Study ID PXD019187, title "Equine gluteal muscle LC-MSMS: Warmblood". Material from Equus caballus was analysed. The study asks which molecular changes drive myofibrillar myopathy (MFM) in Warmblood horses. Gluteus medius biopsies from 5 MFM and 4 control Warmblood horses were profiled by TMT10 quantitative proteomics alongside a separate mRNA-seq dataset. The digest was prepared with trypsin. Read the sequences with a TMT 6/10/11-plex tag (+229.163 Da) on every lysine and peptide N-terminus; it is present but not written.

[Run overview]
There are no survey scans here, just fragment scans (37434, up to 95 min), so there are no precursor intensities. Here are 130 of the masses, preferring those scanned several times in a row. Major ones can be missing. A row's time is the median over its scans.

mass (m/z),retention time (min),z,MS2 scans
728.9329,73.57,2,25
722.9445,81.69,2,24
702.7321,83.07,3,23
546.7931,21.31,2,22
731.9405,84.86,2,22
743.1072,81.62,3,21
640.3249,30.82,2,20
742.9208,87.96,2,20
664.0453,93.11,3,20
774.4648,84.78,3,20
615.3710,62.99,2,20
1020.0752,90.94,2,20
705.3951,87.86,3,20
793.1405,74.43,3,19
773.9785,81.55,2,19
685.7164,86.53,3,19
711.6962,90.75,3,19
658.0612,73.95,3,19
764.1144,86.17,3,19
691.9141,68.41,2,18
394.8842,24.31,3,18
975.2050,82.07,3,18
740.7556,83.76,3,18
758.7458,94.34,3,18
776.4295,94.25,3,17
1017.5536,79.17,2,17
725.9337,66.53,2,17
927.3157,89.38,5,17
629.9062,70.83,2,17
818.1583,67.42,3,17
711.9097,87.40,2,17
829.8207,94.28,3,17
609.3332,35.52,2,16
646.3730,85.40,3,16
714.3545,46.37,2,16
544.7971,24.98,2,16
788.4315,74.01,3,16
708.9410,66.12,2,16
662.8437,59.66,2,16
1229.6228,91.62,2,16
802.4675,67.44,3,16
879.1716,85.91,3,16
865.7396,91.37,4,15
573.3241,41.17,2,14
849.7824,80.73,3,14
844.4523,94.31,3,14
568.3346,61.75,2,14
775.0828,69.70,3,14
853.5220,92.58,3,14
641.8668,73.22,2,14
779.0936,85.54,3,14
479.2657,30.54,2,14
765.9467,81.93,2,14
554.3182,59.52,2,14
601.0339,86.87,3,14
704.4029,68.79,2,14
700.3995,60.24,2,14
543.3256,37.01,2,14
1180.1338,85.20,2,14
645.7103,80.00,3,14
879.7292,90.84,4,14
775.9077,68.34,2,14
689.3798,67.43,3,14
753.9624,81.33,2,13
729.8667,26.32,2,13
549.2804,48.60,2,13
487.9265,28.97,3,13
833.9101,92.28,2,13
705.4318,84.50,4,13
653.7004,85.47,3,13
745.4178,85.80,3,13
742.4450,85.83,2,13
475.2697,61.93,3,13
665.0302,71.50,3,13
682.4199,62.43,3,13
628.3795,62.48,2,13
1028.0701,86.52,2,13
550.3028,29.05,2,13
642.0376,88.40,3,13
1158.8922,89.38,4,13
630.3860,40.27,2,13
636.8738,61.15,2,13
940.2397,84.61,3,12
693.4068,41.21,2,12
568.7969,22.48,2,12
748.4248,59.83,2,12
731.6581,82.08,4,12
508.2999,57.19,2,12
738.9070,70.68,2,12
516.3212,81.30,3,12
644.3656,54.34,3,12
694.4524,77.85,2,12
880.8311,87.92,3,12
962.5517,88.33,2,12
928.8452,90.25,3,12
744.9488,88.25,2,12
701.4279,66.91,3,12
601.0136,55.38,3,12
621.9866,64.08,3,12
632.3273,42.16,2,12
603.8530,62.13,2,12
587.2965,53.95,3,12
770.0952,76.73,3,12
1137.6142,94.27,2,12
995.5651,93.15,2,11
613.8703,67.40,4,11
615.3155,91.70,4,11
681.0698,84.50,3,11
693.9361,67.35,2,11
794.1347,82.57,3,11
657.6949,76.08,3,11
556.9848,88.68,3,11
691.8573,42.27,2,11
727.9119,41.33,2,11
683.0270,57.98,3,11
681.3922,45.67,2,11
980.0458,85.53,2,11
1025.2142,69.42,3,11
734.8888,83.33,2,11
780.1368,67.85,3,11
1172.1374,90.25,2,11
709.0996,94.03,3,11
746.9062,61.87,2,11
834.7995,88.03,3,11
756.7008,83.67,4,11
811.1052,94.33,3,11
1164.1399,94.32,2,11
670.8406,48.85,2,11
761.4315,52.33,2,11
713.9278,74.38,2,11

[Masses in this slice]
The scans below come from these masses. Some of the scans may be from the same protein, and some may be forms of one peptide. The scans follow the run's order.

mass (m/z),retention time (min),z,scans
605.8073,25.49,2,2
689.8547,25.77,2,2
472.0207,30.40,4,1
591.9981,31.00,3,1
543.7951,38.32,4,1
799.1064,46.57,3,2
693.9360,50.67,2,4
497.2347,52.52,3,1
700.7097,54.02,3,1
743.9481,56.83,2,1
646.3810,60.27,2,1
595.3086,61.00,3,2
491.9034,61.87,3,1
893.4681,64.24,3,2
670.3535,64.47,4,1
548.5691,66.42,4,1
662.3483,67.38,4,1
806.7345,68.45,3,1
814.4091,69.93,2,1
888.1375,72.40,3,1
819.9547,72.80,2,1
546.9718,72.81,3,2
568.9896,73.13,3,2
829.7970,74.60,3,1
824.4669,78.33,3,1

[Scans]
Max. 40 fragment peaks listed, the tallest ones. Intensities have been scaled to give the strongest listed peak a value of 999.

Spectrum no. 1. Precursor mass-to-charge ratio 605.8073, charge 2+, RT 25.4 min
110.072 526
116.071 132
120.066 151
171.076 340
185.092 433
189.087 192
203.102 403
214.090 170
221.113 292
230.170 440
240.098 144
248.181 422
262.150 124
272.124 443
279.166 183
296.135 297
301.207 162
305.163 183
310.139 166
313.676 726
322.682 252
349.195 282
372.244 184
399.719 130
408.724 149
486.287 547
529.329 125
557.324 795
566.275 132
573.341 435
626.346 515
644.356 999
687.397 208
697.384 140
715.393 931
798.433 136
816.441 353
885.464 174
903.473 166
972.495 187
What it could be:
#1 AANASATSSTT (confidence 0.99)
What each peak is: y1 = 120.066; TS-H2O internal = 171.076; TS internal = 189.087; y2-H2O = 203.102; y2 = 221.113; intact tag = 230.170; b1 = 301.207; b2 = 372.244; b3 = 486.287; a4 = 529.329; b4 = 557.324; b5-H2O = 626.346; b5 = 644.356; a6 = 687.397; b6-H2O = 697.384; b6 = 715.393; b7-H2O = 798.433; b7 = 816.441; b8-H2O = 885.464; b8 = 903.473; b9-H2O = 972.495

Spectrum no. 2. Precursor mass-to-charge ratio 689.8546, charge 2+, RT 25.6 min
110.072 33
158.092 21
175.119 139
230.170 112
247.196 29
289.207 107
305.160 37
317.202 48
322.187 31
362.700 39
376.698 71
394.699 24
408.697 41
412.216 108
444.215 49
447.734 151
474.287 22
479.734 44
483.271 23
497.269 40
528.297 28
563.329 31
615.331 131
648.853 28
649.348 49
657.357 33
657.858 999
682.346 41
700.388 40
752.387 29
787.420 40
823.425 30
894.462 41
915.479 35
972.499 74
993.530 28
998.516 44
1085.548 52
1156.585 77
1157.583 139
What it could be:
#1 SM[Oxidation]QSHAAVFR (confidence 0.99)
What each peak is: imm H = 110.072; y1-NH3 = 158.092; y1 = 175.119; intact tag = 230.170; a1 = 289.207; y2-NH3 = 305.160; b1 = 317.202; y2 = 322.187; b5^2+ = 408.697; b6^2+ = 444.215; y4-H2O = 474.287; b7^2+ = 479.734; b3-CH4SO = 528.297; y5 = 563.329; b4-CH4SO = 615.331; prec-CH4SO^2+ = 657.858; y6 = 700.388; b5-CH4SO = 752.387; y7 = 787.420; b6-CH4SO = 823.425; b7-CH4SO = 894.462; y8 = 915.479; b8-CH4SO = 993.530; y9-CH4SO = 998.516

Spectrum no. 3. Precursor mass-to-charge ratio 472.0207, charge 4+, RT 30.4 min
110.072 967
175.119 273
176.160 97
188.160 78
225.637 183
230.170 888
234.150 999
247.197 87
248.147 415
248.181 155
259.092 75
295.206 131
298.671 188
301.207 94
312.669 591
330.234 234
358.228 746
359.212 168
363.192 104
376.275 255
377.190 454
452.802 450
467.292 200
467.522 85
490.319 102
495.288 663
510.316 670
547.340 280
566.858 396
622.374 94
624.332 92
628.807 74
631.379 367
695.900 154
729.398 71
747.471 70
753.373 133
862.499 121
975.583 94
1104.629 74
What it could be:
#1 QHEEIDKGNK (confidence 0.99)
What each peak is: imm H = 110.072; intact tag = 230.170; b2^2+ = 248.147; EE internal = 259.092; b3^2+ = 312.669; a1 = 330.234; b1 = 358.228; y1 = 376.275; b4^2+ = 377.190; y4^2+ = 452.802; a2 = 467.292; prec-H2O^4+ = 467.522; y2 = 490.319; b2 = 495.288; y5^2+ = 510.316; y3 = 547.340; y6^2+ = 566.858; y7-H2O^2+ = 622.374; b3 = 624.332; y7^2+ = 631.379; y8^2+ = 695.900; b4 = 753.373

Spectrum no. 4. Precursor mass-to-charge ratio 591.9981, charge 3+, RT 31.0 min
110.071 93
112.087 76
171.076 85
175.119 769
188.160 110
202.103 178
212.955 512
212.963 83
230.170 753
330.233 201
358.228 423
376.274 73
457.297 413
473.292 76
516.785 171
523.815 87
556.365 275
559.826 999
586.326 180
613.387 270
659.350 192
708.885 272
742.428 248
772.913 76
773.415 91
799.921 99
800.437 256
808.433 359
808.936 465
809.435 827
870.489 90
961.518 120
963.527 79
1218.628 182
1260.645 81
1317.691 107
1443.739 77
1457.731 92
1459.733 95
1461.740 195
What it could be:
#1 QVVGEQQEKDR (confidence 0.99)
What each peak is: imm R-NH3 = 112.087; y1 = 175.119; intact tag = 230.170; a1 = 330.233; b1 = 358.228; b2 = 457.297; KD internal = 473.292; y6^2+ = 516.785; b3 = 556.365; prec-NH3^3+ = 586.326; b4 = 613.387; y9^2+ = 659.350; y10^2+ = 708.885; b5 = 742.428; b10^2+ = 800.437; b6 = 870.489; y8 = 1218.628; y9 = 1317.691

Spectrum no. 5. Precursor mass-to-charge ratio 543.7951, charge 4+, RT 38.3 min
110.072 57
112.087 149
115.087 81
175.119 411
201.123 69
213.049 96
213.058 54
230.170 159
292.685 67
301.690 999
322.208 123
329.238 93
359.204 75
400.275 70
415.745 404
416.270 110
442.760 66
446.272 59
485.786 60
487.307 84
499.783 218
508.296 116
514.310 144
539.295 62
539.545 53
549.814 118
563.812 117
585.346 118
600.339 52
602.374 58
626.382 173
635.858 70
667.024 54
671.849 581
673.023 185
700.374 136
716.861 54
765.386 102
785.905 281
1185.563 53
What it could be:
#1 VSARPSGNQTDLDASLRR (confidence 0.99)
What each peak is: imm R-NH3 = 112.087; y1 = 175.119; SL internal = 201.123; intact tag = 230.170; y5-H2O^2+ = 292.685; y5^2+ = 301.690; b4^2+ = 322.208; b1 = 329.238; y6^2+ = 359.204; y7^2+ = 415.745; b2 = 416.270; b7^2+ = 442.760; b3 = 487.307; b8^2+ = 499.783; y4-NH3 = 514.310; prec-H2O^4+ = 539.295; prec-NH3^4+ = 539.545; b9^2+ = 563.812; y5-NH3 = 585.346; y5 = 602.374; b4-NH3 = 626.382; b11^2+ = 671.849; y6-NH3 = 700.374; y13^2+ = 716.861; y14^2+ = 765.386; b13^2+ = 785.905

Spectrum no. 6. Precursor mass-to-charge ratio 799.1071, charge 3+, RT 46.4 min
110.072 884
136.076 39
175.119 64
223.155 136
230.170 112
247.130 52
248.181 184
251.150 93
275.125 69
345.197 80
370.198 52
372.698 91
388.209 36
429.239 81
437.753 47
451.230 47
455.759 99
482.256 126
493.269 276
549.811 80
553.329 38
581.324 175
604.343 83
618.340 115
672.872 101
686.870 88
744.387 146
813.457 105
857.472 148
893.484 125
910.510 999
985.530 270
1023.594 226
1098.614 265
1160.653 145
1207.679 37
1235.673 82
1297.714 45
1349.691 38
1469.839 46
What it could be:
#1 DHVYLQLHHLPPQQLATR (confidence 0.99)
What each peak is: imm H = 110.072; imm Y = 136.076; y1 = 175.119; LH-CO internal = 223.155; intact tag = 230.170; HH-CO internal = 247.130; LH internal = 251.150; HH internal = 275.125; b1 = 345.197; b4^2+ = 372.698; LHH internal = 388.209; b5^2+ = 429.239; PPQQ internal = 451.230; y8^2+ = 455.759; b2 = 482.256; b6^2+ = 493.269; b7^2+ = 549.811; a3 = 553.329; b3 = 581.324; b8^2+ = 618.340; b9^2+ = 686.870; b4 = 744.387; y7 = 813.457; b5 = 857.472; y8-NH3 = 893.484; y8 = 910.510; b6 = 985.530; y9 = 1023.594; b7 = 1098.614; y10 = 1160.653; a8 = 1207.679; b8 = 1235.673; y11 = 1297.714

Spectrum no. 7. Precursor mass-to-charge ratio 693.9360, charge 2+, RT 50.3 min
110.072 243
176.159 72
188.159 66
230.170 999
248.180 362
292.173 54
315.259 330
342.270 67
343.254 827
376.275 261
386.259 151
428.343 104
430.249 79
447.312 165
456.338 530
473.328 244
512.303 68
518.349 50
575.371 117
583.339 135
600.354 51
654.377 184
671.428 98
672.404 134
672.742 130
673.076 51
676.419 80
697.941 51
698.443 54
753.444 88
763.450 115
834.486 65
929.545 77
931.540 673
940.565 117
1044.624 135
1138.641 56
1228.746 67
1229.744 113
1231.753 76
What it could be:
#1 LLQENLAK (confidence 0.50)
#2 LIQENLAK (confidence 0.50)
The sequence fits with Ile and with Leu.
What each peak is under the best match: intact tag = 230.170; a1 = 315.259; b1 = 343.254; y1 = 376.275; a2 = 428.343; y2 = 447.312; b2 = 456.338; y6 = 931.540; b6 = 940.565; y7 = 1044.624

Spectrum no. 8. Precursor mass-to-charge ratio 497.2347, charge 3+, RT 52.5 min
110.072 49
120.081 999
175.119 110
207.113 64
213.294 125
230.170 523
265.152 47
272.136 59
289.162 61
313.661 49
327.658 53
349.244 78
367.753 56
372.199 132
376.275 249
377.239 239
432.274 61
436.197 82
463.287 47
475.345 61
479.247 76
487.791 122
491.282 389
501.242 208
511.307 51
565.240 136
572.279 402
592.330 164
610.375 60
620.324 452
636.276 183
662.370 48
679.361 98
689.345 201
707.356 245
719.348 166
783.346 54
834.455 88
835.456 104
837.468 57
What it could be:
#1 FNESFAEM[Oxidation]NR (confidence 0.99)
What each peak is: imm F = 120.081; y1 = 175.119; intact tag = 230.170; y2-NH3 = 272.136; y2 = 289.162; a1 = 349.244; y3-CH4SO = 372.199; b1 = 377.239; y3 = 436.197; a2 = 463.287; b2 = 491.282; y4-CH4SO = 501.242; y4 = 565.240; y5-CH4SO = 572.279; a3 = 592.330; b3 = 620.324; y5 = 636.276; a4 = 679.361; b4-H2O = 689.345; b4 = 707.356; y6-CH4SO = 719.348; y6 = 783.346

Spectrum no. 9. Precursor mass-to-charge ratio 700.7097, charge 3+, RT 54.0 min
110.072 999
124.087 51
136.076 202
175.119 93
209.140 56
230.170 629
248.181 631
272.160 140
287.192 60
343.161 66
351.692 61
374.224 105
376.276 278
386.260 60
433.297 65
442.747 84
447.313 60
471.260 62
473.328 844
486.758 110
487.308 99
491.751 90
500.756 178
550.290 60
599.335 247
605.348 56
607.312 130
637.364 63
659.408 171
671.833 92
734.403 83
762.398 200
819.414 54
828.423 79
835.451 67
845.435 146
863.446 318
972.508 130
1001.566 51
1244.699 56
What it could be:
#1 GSPQYTHVNEVWPK (confidence 0.99)
What each peak is: imm H = 110.072; imm Y = 136.076; intact tag = 230.170; b1 = 287.192; VNE internal = 343.161; b2 = 374.224; y1 = 376.276; y2 = 473.328; b7-H2O^2+ = 491.751; b7^2+ = 500.756; b8^2+ = 550.290; b4 = 599.335; b9^2+ = 607.312; y3 = 659.408; b10^2+ = 671.833; a5 = 734.403; b5 = 762.398; a6 = 835.451; b6-H2O = 845.435; b6 = 863.446; y6 = 1001.566

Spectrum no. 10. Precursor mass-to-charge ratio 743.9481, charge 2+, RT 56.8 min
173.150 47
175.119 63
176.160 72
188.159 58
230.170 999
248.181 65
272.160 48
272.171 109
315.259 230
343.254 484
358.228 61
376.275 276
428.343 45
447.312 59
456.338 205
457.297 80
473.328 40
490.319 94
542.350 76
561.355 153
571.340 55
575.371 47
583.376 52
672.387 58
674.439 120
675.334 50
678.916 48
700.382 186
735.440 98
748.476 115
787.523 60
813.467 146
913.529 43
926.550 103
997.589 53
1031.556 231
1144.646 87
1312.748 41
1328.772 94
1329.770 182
What it could be:
#1 LNNEIIANK (confidence 0.99)
What each peak is: intact tag = 230.170; a1 = 315.259; b1 = 343.254; y1 = 376.275; b2 = 457.297; y2 = 490.319; y3 = 561.355; b3 = 571.340; a4 = 672.387; y4 = 674.439; b4 = 700.382; prec-NH3^2+ = 735.440; y5 = 787.523; b5 = 813.467; b6 = 926.550; b7 = 997.589; y8 = 1144.646

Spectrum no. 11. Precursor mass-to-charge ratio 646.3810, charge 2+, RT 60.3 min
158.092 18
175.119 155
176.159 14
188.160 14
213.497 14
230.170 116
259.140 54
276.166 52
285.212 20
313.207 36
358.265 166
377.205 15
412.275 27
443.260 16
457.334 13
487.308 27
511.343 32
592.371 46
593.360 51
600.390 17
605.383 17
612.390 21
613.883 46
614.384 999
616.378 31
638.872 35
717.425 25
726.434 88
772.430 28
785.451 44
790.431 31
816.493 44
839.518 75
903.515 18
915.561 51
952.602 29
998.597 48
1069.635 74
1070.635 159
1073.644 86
What it could be:
#1 M[Oxidation]VVTNLLTR (confidence 0.99)
What each peak is: y1-NH3 = 158.092; y1 = 175.119; intact tag = 230.170; y2-NH3 = 259.140; y2 = 276.166; b1 = 377.205; b2-CH4SO = 412.275; b3-CH4SO = 511.343; b4-CH4SO = 612.390; prec-CH4SO^2+ = 614.384; y5 = 616.378; y6 = 717.425; b5-CH4SO = 726.434; b5 = 790.431; y7 = 816.493; b6-CH4SO = 839.518; b6 = 903.515; y8 = 915.561; b7-CH4SO = 952.602; b7-H2O = 998.597

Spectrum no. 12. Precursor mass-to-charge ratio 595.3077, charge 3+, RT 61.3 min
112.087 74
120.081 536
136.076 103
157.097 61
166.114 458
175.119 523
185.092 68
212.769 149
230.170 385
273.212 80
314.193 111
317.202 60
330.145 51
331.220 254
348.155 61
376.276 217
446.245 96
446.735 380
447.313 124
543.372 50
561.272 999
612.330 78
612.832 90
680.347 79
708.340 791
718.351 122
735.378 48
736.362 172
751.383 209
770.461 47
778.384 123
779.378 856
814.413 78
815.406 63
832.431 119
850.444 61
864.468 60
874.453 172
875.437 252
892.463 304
What it could be:
#1 SEDFALPSYVDRR (confidence 0.99)
What each peak is: imm R-NH3 = 112.087; imm F = 120.081; imm Y = 136.076; PS-CO internal = 157.097; y2^2+ = 166.114; y1 = 175.119; PS internal = 185.092; intact tag = 230.170; y2-NH3 = 314.193; b1 = 317.202; PSY-H2O internal = 330.145; y2 = 331.220; PSY internal = 348.155; b2 = 446.245; y7^2+ = 446.735; b3 = 561.272; y10^2+ = 612.330; y10^2+ 13C = 612.832; a4 = 680.347; b4 = 708.340; PSYVDR internal = 718.351; a5 = 751.383; y6-NH3 = 778.384; b5 = 779.378; a6 = 864.468; b6-H2O = 874.453; y7-NH3 = 875.437; b6 = 892.463

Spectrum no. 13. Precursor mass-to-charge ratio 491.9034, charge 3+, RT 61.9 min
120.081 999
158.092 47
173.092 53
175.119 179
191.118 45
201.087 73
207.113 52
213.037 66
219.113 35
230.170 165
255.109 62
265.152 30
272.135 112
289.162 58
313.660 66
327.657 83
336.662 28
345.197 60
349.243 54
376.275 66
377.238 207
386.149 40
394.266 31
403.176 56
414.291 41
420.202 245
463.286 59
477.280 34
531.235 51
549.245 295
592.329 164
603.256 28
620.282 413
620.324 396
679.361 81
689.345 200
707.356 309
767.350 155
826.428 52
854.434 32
Relative to scan 8, the neutral mass is about 15.99 Da lighter. The peaks in common include that scan's b1, b3, b4, y1 and y2. Moved by the same mass: that scan's y3 to 420.202, y4 to 549.245, y5 to 620.282, y6 to 767.350.
What it could be:
#1 FNESFAEMNR (confidence 0.99)
What each peak is: imm F = 120.081; y1-NH3 = 158.092; AE-CO internal = 173.092; y1 = 175.119; FA-CO internal = 191.118; AE internal = 201.087; FA internal = 219.113; intact tag = 230.170; y2-NH3 = 272.135; y2 = 289.162; a1 = 349.243; b1 = 377.238; y3-NH3 = 403.176; y3 = 420.202; a2 = 463.286; y4-H2O = 531.235; y4 = 549.245; a3 = 592.329; y5-NH3 = 603.256; y5 = 620.282; b3 = 620.324; a4 = 679.361; b4-H2O = 689.345; b4 = 707.356; y6 = 767.350

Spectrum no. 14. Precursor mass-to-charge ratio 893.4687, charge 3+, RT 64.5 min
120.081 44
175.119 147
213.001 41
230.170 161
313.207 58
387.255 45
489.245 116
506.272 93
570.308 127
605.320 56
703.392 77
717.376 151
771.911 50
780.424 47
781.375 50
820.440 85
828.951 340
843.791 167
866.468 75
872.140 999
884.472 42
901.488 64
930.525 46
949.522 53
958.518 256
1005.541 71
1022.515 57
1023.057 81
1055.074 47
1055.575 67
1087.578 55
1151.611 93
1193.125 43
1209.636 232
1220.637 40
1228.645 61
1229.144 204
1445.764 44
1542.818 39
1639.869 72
What it could be:
#1 M[Oxidation]QEFLQPPPRPPNPQAVPFSR (confidence 0.99)
What each peak is: imm F = 120.081; y1 = 175.119; intact tag = 230.170; y4-NH3 = 489.245; y4 = 506.272; b3-CH4SO = 570.308; b4-CH4SO = 717.376; y14-NH3^2+ = 771.911; y14^2+ = 780.424; b4 = 781.375; y15-NH3^2+ = 820.440; y15^2+ = 828.951; prec-CH4SO^3+ = 872.140; y8 = 901.488; y17^2+ = 949.522; b6-CH4SO = 958.518; b6 = 1022.515; y18^2+ = 1023.057; b7-CH4SO = 1055.575; y19^2+ = 1087.578; y20^2+ = 1151.611; y11 = 1209.636; y13-NH3 = 1445.764; y14-NH3 = 1542.818; y15-NH3 = 1639.869

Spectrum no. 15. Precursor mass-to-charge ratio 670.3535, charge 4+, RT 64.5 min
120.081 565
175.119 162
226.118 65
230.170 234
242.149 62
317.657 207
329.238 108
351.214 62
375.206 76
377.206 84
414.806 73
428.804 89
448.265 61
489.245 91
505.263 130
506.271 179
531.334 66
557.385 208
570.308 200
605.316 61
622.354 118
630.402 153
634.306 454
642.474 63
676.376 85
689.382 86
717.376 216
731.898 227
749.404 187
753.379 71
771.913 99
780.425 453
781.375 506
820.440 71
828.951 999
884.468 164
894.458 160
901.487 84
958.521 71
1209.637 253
Same neutral mass as scan 14, at another charge and at about the same time. The peaks in common include scan 14's b4, y1, y4, y8, y11, y14^2+ and y15^2+.
What it could be:
#1 M[Oxidation]QEFLQPPPRPPNPQAVPFSR (confidence 0.99)
What each peak is: imm F = 120.081; y1 = 175.119; QP internal = 226.118; intact tag = 230.170; LQ internal = 242.149; PPR internal = 351.214; b1 = 377.206; PPPR internal = 448.265; y4-NH3 = 489.245; b2 = 505.263; y4 = 506.271; b3-CH4SO = 570.308; y11^2+ = 605.316; b3 = 634.306; y6 = 676.376; b4-CH4SO = 717.376; y13^2+ = 731.898; a4 = 753.379; y14-NH3^2+ = 771.913; y14^2+ = 780.425; b4 = 781.375; y15-NH3^2+ = 820.440; y15^2+ = 828.951; y8-NH3 = 884.468; b5 = 894.458; y8 = 901.487; b6-CH4SO = 958.521; y11 = 1209.637

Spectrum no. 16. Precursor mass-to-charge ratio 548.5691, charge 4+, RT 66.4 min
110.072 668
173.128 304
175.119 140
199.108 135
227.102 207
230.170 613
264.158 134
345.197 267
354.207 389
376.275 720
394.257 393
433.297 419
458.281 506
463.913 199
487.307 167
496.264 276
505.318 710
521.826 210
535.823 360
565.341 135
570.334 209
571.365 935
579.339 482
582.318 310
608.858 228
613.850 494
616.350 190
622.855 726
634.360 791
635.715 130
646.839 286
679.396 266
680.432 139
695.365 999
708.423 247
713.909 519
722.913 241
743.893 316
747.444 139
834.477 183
What it could be:
#1 EKAPWSSLSIEEK (confidence 0.99)
What each peak is: intact tag = 230.170; y1 = 376.275; b3^2+ = 394.257; y2-H2O = 487.307; y2 = 505.318; b5^2+ = 535.823; b6-H2O^2+ = 570.334; b6^2+ = 579.339; b7-H2O^2+ = 613.850; y3-H2O = 616.350; b7^2+ = 622.855; y3 = 634.360; b8^2+ = 679.396; b9-H2O^2+ = 713.909; b9^2+ = 722.913; y4 = 747.444; y5 = 834.477

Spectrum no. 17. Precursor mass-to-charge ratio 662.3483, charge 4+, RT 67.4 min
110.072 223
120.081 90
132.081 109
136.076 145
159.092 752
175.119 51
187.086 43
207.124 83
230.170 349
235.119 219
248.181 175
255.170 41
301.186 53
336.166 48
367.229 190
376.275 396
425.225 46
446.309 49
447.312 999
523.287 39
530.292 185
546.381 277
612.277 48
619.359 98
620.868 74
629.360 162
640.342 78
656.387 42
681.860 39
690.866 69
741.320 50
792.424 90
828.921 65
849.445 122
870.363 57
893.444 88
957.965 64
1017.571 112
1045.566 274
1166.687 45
What it could be:
#1 HYVYGPVPHTFEEEWVAK (confidence 0.99)
What each peak is: imm H = 110.072; imm F = 120.081; imm Y = 136.076; imm W = 159.092; PH-CO internal = 207.124; intact tag = 230.170; PH internal = 235.119; PHT internal = 336.166; b1 = 367.229; y1 = 376.275; b5^2+ = 425.225; y2 = 447.312; b7^2+ = 523.287; b2 = 530.292; y3 = 546.381; PHTFE internal = 612.277; b3 = 629.360; b9^2+ = 640.342; b10-H2O^2+ = 681.860; b10^2+ = 690.866; PHTFEE internal = 741.320; b4 = 792.424; b12^2+ = 828.921; b5 = 849.445; b13^2+ = 893.444; b14^2+ = 957.965; a7 = 1017.571; b7 = 1045.566

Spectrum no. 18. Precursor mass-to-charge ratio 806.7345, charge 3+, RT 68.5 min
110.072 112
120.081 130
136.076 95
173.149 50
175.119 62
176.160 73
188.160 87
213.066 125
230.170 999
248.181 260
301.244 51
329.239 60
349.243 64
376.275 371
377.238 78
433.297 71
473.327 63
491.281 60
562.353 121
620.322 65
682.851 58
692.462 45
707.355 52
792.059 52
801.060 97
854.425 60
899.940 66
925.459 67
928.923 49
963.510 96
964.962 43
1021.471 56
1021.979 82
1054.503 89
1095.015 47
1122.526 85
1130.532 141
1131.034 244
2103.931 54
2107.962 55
Against scan 13, the neutral mass is about 944.49 Da heavier. Recurring here: that scan's b1, b3 and b4.
What it could be:
#1 FNESFAEMNRGTNEWK (confidence 0.99)
What each peak is: imm F = 120.081; intact tag = 230.170; a1 = 349.243; y1 = 376.275; b1 = 377.238; b2 = 491.281; y2 = 562.353; b3 = 620.322; y9^2+ = 682.851; b4 = 707.355; prec-NH3^3+ = 801.060; b5 = 854.425; y13^2+ = 899.940; b6 = 925.459; b14^2+ = 928.923; y6 = 963.510; b7 = 1054.503

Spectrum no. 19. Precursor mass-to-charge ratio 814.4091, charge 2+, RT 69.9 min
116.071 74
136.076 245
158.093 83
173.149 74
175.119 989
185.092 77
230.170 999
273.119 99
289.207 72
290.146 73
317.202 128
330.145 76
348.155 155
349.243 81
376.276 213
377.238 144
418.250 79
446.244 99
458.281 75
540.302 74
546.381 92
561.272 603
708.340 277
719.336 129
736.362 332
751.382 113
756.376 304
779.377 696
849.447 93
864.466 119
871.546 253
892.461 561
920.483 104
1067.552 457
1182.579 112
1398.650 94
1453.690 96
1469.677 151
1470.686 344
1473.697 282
Against scan 12, the neutral mass is about 156.10 Da lighter. Shared peaks include that scan's b1, b2, b3, b4, b5, b6 and y1.
What it could be:
#1 SEDFALPSYVDR (confidence 0.99)
What each peak is: imm Y = 136.076; y1-NH3 = 158.093; y1 = 175.119; PS internal = 185.092; intact tag = 230.170; y2-NH3 = 273.119; a1 = 289.207; y2 = 290.146; b1 = 317.202; PSY-H2O internal = 330.145; PSY internal = 348.155; a2 = 418.250; b2 = 446.244; b3 = 561.272; b4 = 708.340; y6-NH3 = 719.336; y6 = 736.362; a5 = 751.382; b5 = 779.377; y7 = 849.447; a6 = 864.466; b6 = 892.461; y8 = 920.483; y9 = 1067.552; y10 = 1182.579

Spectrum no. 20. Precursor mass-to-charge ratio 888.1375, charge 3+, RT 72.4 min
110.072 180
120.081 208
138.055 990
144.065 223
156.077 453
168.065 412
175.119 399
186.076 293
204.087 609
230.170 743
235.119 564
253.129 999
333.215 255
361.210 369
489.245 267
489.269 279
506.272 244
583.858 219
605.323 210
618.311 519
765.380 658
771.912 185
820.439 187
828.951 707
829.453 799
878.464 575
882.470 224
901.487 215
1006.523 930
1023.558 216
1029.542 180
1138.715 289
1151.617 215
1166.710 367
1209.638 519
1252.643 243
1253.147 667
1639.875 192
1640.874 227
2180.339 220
Relative to scan 14, this peptide measures about 15.99 Da lighter. Shared peaks include scan 14's y1, y4, y8, y11, y15^2+ and y20^2+. Shifted by that mass: that scan's b4 to 765.380, b6 to 1006.523.
What it could be:
#1 MQEFLQPPPRPPNPQAVPFSR (confidence 0.99)
What each peak is: imm F = 120.081; y1 = 175.119; intact tag = 230.170; a1 = 333.215; b1 = 361.210; y4-NH3 = 489.245; b2 = 489.269; y4 = 506.272; b3 = 618.311; b4 = 765.380; y14-NH3^2+ = 771.912; y15-NH3^2+ = 820.439; y15^2+ = 828.951; y15^2+ 13C = 829.453; b5 = 878.464; prec-NH3^3+ = 882.470; y8 = 901.487; b6 = 1006.523; b16^2+ = 1029.542; y20^2+ = 1151.617; y11 = 1209.638; y15-NH3 = 1639.875; y15-NH3 13C = 1640.874

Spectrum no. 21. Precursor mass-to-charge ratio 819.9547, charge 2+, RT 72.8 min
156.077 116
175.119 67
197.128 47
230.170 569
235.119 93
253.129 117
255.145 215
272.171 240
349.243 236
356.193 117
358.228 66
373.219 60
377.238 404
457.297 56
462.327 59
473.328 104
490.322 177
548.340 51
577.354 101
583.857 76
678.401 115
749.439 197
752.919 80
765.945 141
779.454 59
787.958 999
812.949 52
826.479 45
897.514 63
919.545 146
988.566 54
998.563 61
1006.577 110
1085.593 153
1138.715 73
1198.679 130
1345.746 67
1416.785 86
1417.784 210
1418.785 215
What it could be:
#1 FLSTAAVSLM[Oxidation]TPR (confidence 0.99)
What each peak is: y1 = 175.119; intact tag = 230.170; y2-NH3 = 255.145; y2 = 272.171; a1 = 349.243; y3-NH3 = 356.193; y3 = 373.219; b1 = 377.238; a2 = 462.327; b2 = 490.322; b3 = 577.354; b4 = 678.401; b5 = 749.439; prec-CH4SO^2+ = 787.958; y8-CH4SO = 826.479; y9-CH4SO = 897.514; b7 = 919.545; b8-H2O = 988.566; y10-CH4SO = 998.563; b8 = 1006.577; y11-CH4SO = 1085.593; y12-CH4SO = 1198.679

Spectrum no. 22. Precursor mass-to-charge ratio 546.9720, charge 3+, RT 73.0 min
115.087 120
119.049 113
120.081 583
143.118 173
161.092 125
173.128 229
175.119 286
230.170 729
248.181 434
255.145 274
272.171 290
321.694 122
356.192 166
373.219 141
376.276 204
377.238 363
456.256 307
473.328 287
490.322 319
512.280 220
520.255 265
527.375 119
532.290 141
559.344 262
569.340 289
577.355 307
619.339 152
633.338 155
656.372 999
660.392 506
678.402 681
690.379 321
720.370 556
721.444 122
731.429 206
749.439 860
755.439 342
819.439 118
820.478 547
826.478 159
Same neutral mass as scan 21, at another charge and at about the same time. Shared peaks include that scan's b1, b2, b3, b4, b5, y1, y2 and y3.
What it could be:
#1 FLSTAAVSLM[Oxidation]TPR (confidence 0.99)
What each peak is: imm F = 120.081; y1 = 175.119; intact tag = 230.170; y2-NH3 = 255.145; y2 = 272.171; y3-NH3 = 356.192; y3 = 373.219; b1 = 377.238; y4-CH4SO = 456.256; b2 = 490.322; y4 = 520.255; b3-H2O = 559.344; y5-CH4SO = 569.340; b3 = 577.355; y5 = 633.338; y6-CH4SO = 656.372; b4-H2O = 660.392; b4 = 678.402; y6 = 720.370; a5 = 721.444; b5-H2O = 731.429; b5 = 749.439; y7-CH4SO = 755.439; y7 = 819.439; b6 = 820.478; y8-CH4SO = 826.478

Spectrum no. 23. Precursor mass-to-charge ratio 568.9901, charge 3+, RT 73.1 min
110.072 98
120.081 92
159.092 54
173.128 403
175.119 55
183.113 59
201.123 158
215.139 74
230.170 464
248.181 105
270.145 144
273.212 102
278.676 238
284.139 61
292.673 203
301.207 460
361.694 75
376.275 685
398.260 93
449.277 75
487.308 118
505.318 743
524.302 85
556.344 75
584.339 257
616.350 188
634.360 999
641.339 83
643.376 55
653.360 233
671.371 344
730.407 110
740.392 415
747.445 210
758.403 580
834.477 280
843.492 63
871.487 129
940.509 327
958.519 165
Relative to scan 16, this peptide measures about 486.30 Da lighter. Shared peaks include scan 16's y1, y2, y3, y4 and y5.
What it could be:
#1 APWSSLSIEEK (confidence 0.99)
What each peak is: imm W = 159.092; SL-CO internal = 173.128; SL-H2O internal = 183.113; SL internal = 201.123; intact tag = 230.170; a1 = 273.212; PW internal = 284.139; b1 = 301.207; y1 = 376.275; b2 = 398.260; y2-H2O = 487.308; y2 = 505.318; a3 = 556.344; b3 = 584.339; y3-H2O = 616.350; y3 = 634.360; a4 = 643.376; b4-H2O = 653.360; b4 = 671.371; a5 = 730.407; b5-H2O = 740.392; y4 = 747.445; b5 = 758.403; y5 = 834.477; a6 = 843.492; b6 = 871.487; b7-H2O = 940.509; b7 = 958.519

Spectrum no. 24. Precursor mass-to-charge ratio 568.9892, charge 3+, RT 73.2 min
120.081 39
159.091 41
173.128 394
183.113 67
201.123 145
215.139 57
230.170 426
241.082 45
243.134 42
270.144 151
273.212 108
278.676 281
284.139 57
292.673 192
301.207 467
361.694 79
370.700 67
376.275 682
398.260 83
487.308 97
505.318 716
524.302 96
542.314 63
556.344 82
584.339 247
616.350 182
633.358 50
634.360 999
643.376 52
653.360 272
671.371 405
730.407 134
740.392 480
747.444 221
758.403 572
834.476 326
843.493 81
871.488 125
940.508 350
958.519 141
Same precursor as scan 23 and at about the same time. The peaks in common include scan 23's b5, b6, b7, y1, y2, y3, y4 and y5.
What it could be:
#1 APWSSLSIEEK (confidence 0.99)
What each peak is: imm W = 159.091; SL-CO internal = 173.128; SL-H2O internal = 183.113; SL internal = 201.123; IE-CO internal = 215.139; intact tag = 230.170; IE internal = 243.134; a1 = 273.212; PW internal = 284.139; b1 = 301.207; y1 = 376.275; b2 = 398.260; y2-H2O = 487.308; y2 = 505.318; a3 = 556.344; b3 = 584.339; y3-H2O = 616.350; y3 = 634.360; a4 = 643.376; b4-H2O = 653.360; b4 = 671.371; a5 = 730.407; b5-H2O = 740.392; y4 = 747.444; b5 = 758.403; y5 = 834.476; a6 = 843.493; b6 = 871.488; b7-H2O = 940.508; b7 = 958.519

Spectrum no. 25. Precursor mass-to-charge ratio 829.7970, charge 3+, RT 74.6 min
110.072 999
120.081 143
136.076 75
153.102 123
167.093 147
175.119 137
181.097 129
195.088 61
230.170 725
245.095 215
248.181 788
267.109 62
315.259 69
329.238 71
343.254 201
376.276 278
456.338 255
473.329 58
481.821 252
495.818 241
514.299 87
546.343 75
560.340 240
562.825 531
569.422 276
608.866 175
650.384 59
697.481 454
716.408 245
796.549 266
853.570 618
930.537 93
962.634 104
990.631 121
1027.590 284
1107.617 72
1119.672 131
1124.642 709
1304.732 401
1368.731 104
What it could be:
#1 LLIQVGHEPM[Oxidation]PPTIGTNVLGR (confidence 0.99)
What each peak is: imm H = 110.072; GH-CO internal = 167.093; y1 = 175.119; GH internal = 195.088; intact tag = 230.170; PM[Oxidation] internal = 245.095; HE internal = 267.109; a1 = 315.259; b1 = 343.254; b2 = 456.338; b7^2+ = 495.818; y10^2+ = 514.299; b8^2+ = 560.340; y11^2+ = 562.825; b3 = 569.422; b9^2+ = 608.866; b4 = 697.481; y7 = 716.408; b5 = 796.549; b6 = 853.570; y9 = 930.537; a7 = 962.634; b7 = 990.631; y10 = 1027.590; y11-NH3 = 1107.617; b8 = 1119.672; y11 = 1124.642; y13-CH4SO = 1304.732; y13 = 1368.731

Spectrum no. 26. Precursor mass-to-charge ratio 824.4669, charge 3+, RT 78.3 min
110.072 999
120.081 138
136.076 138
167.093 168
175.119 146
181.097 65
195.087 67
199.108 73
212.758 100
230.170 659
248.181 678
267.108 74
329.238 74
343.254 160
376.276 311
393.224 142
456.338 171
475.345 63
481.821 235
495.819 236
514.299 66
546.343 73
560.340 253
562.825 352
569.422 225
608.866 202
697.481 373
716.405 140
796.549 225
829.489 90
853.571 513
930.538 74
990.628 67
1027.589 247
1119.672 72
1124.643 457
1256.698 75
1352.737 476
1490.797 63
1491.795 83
Against scan 25, the neutral mass is about 15.99 Da lighter. Shared peaks include scan 25's b9^2+, y1, y7, y9, y10, y10^2+, y11 and y11^2+. Shifted by that mass: scan 25's y13 to 1352.737.
What it could be:
#1 LLIQVGHEPMPPTIGTNVLGR (confidence 0.99)
What each peak is: imm H = 110.072; GH-CO internal = 167.093; y1 = 175.119; PT-H2O internal = 181.097; GH internal = 195.087; PT internal = 199.108; intact tag = 230.170; HE internal = 267.108; b1 = 343.254; b2 = 456.338; b7^2+ = 495.819; y10^2+ = 514.299; b8^2+ = 560.340; y11^2+ = 562.825; b3 = 569.422; b9^2+ = 608.866; b4 = 697.481; y7 = 716.405; b5 = 796.549; y8 = 829.489; b6 = 853.571; y9 = 930.538; b7 = 990.628; y10 = 1027.589; b8 = 1119.672; y11 = 1124.643; y13 = 1352.737

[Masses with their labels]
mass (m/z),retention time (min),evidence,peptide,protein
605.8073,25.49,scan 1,AANASATSSTT,RNF123
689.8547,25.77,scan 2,SM[Oxidation]QSHAAVFR,SDHA
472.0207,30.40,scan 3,QHEEIDKGNK,LMOD3
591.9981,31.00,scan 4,QVVGEQQEKDR,AHSP
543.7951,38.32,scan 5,VSARPSGNQTDLDASLRR,LMOD3
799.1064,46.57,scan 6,DHVYLQLHHLPPQQLATR,SDHA
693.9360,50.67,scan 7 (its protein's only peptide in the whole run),LLQENLAK (I or L uncertain),SBF2 (rests on one peptide)
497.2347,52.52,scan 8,FNESFAEM[Oxidation]NR,COX4I1
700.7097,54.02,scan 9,GSPQYTHVNEVWPK,DUSP29
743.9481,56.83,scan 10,LNNEIIANK,LMOD3
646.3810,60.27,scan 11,M[Oxidation]VVTNLLTR,LMOD3
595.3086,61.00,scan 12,SEDFALPSYVDRR,COX4I1
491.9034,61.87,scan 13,FNESFAEMNR,COX4I1
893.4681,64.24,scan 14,M[Oxidation]QEFLQPPPRPPNPQAVPFSR,LMOD3
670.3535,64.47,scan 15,M[Oxidation]QEFLQPPPRPPNPQAVPFSR,LMOD3
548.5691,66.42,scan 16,EKAPWSSLSIEEK,COX4I1
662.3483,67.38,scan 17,HYVYGPVPHTFEEEWVAK,COX4I1
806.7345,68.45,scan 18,FNESFAEMNRGTNEWK,COX4I1
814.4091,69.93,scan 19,SEDFALPSYVDR,COX4I1
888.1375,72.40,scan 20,MQEFLQPPPRPPNPQAVPFSR,LMOD3
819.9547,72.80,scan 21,FLSTAAVSLM[Oxidation]TPR,RNF123
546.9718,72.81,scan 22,FLSTAAVSLM[Oxidation]TPR,RNF123
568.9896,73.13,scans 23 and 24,APWSSLSIEEK,COX4I1
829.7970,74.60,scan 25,LLIQVGHEPM[Oxidation]PPTIGTNVLGR,MTCH1
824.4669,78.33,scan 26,LLIQVGHEPMPPTIGTNVLGR,MTCH1

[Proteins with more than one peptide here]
- Scans 1, 21 and 22: 2 peptides of E3 ubiquitin-protein ligase RNF123 (RNF123, F6TXP6). These scans cover residues 708-720 and 1328-1338 of its 1338 residues.
- Scans 2 and 6: 2 peptides of Succinate dehydrogenase [ubiquinone] flavoprotein subunit, mitochondrial (SDHA, A0A3Q2LMT8). These scans cover residues 379-396 and 535-544 of its 681 residues.
- Scans 3, 5, 10, 11, 14, 15 and 20: 5 peptides of Leiomodin-3 (LMOD3, A0A3Q2I5W3). These scans cover residues 104-113, 123-131, 238-255, 392-400 and 451-471 of its 567 residues.
- Scans 8, 12, 13, 16, 17, 18, 19, 23 and 24: 7 peptides of Cytochrome c oxidase subunit 4 isoform 1, mitochondrial (COX4I1, F6ZKC8). These scans cover residues 186-198, 222-234, 242-257 and 279-296 of its 325 residues.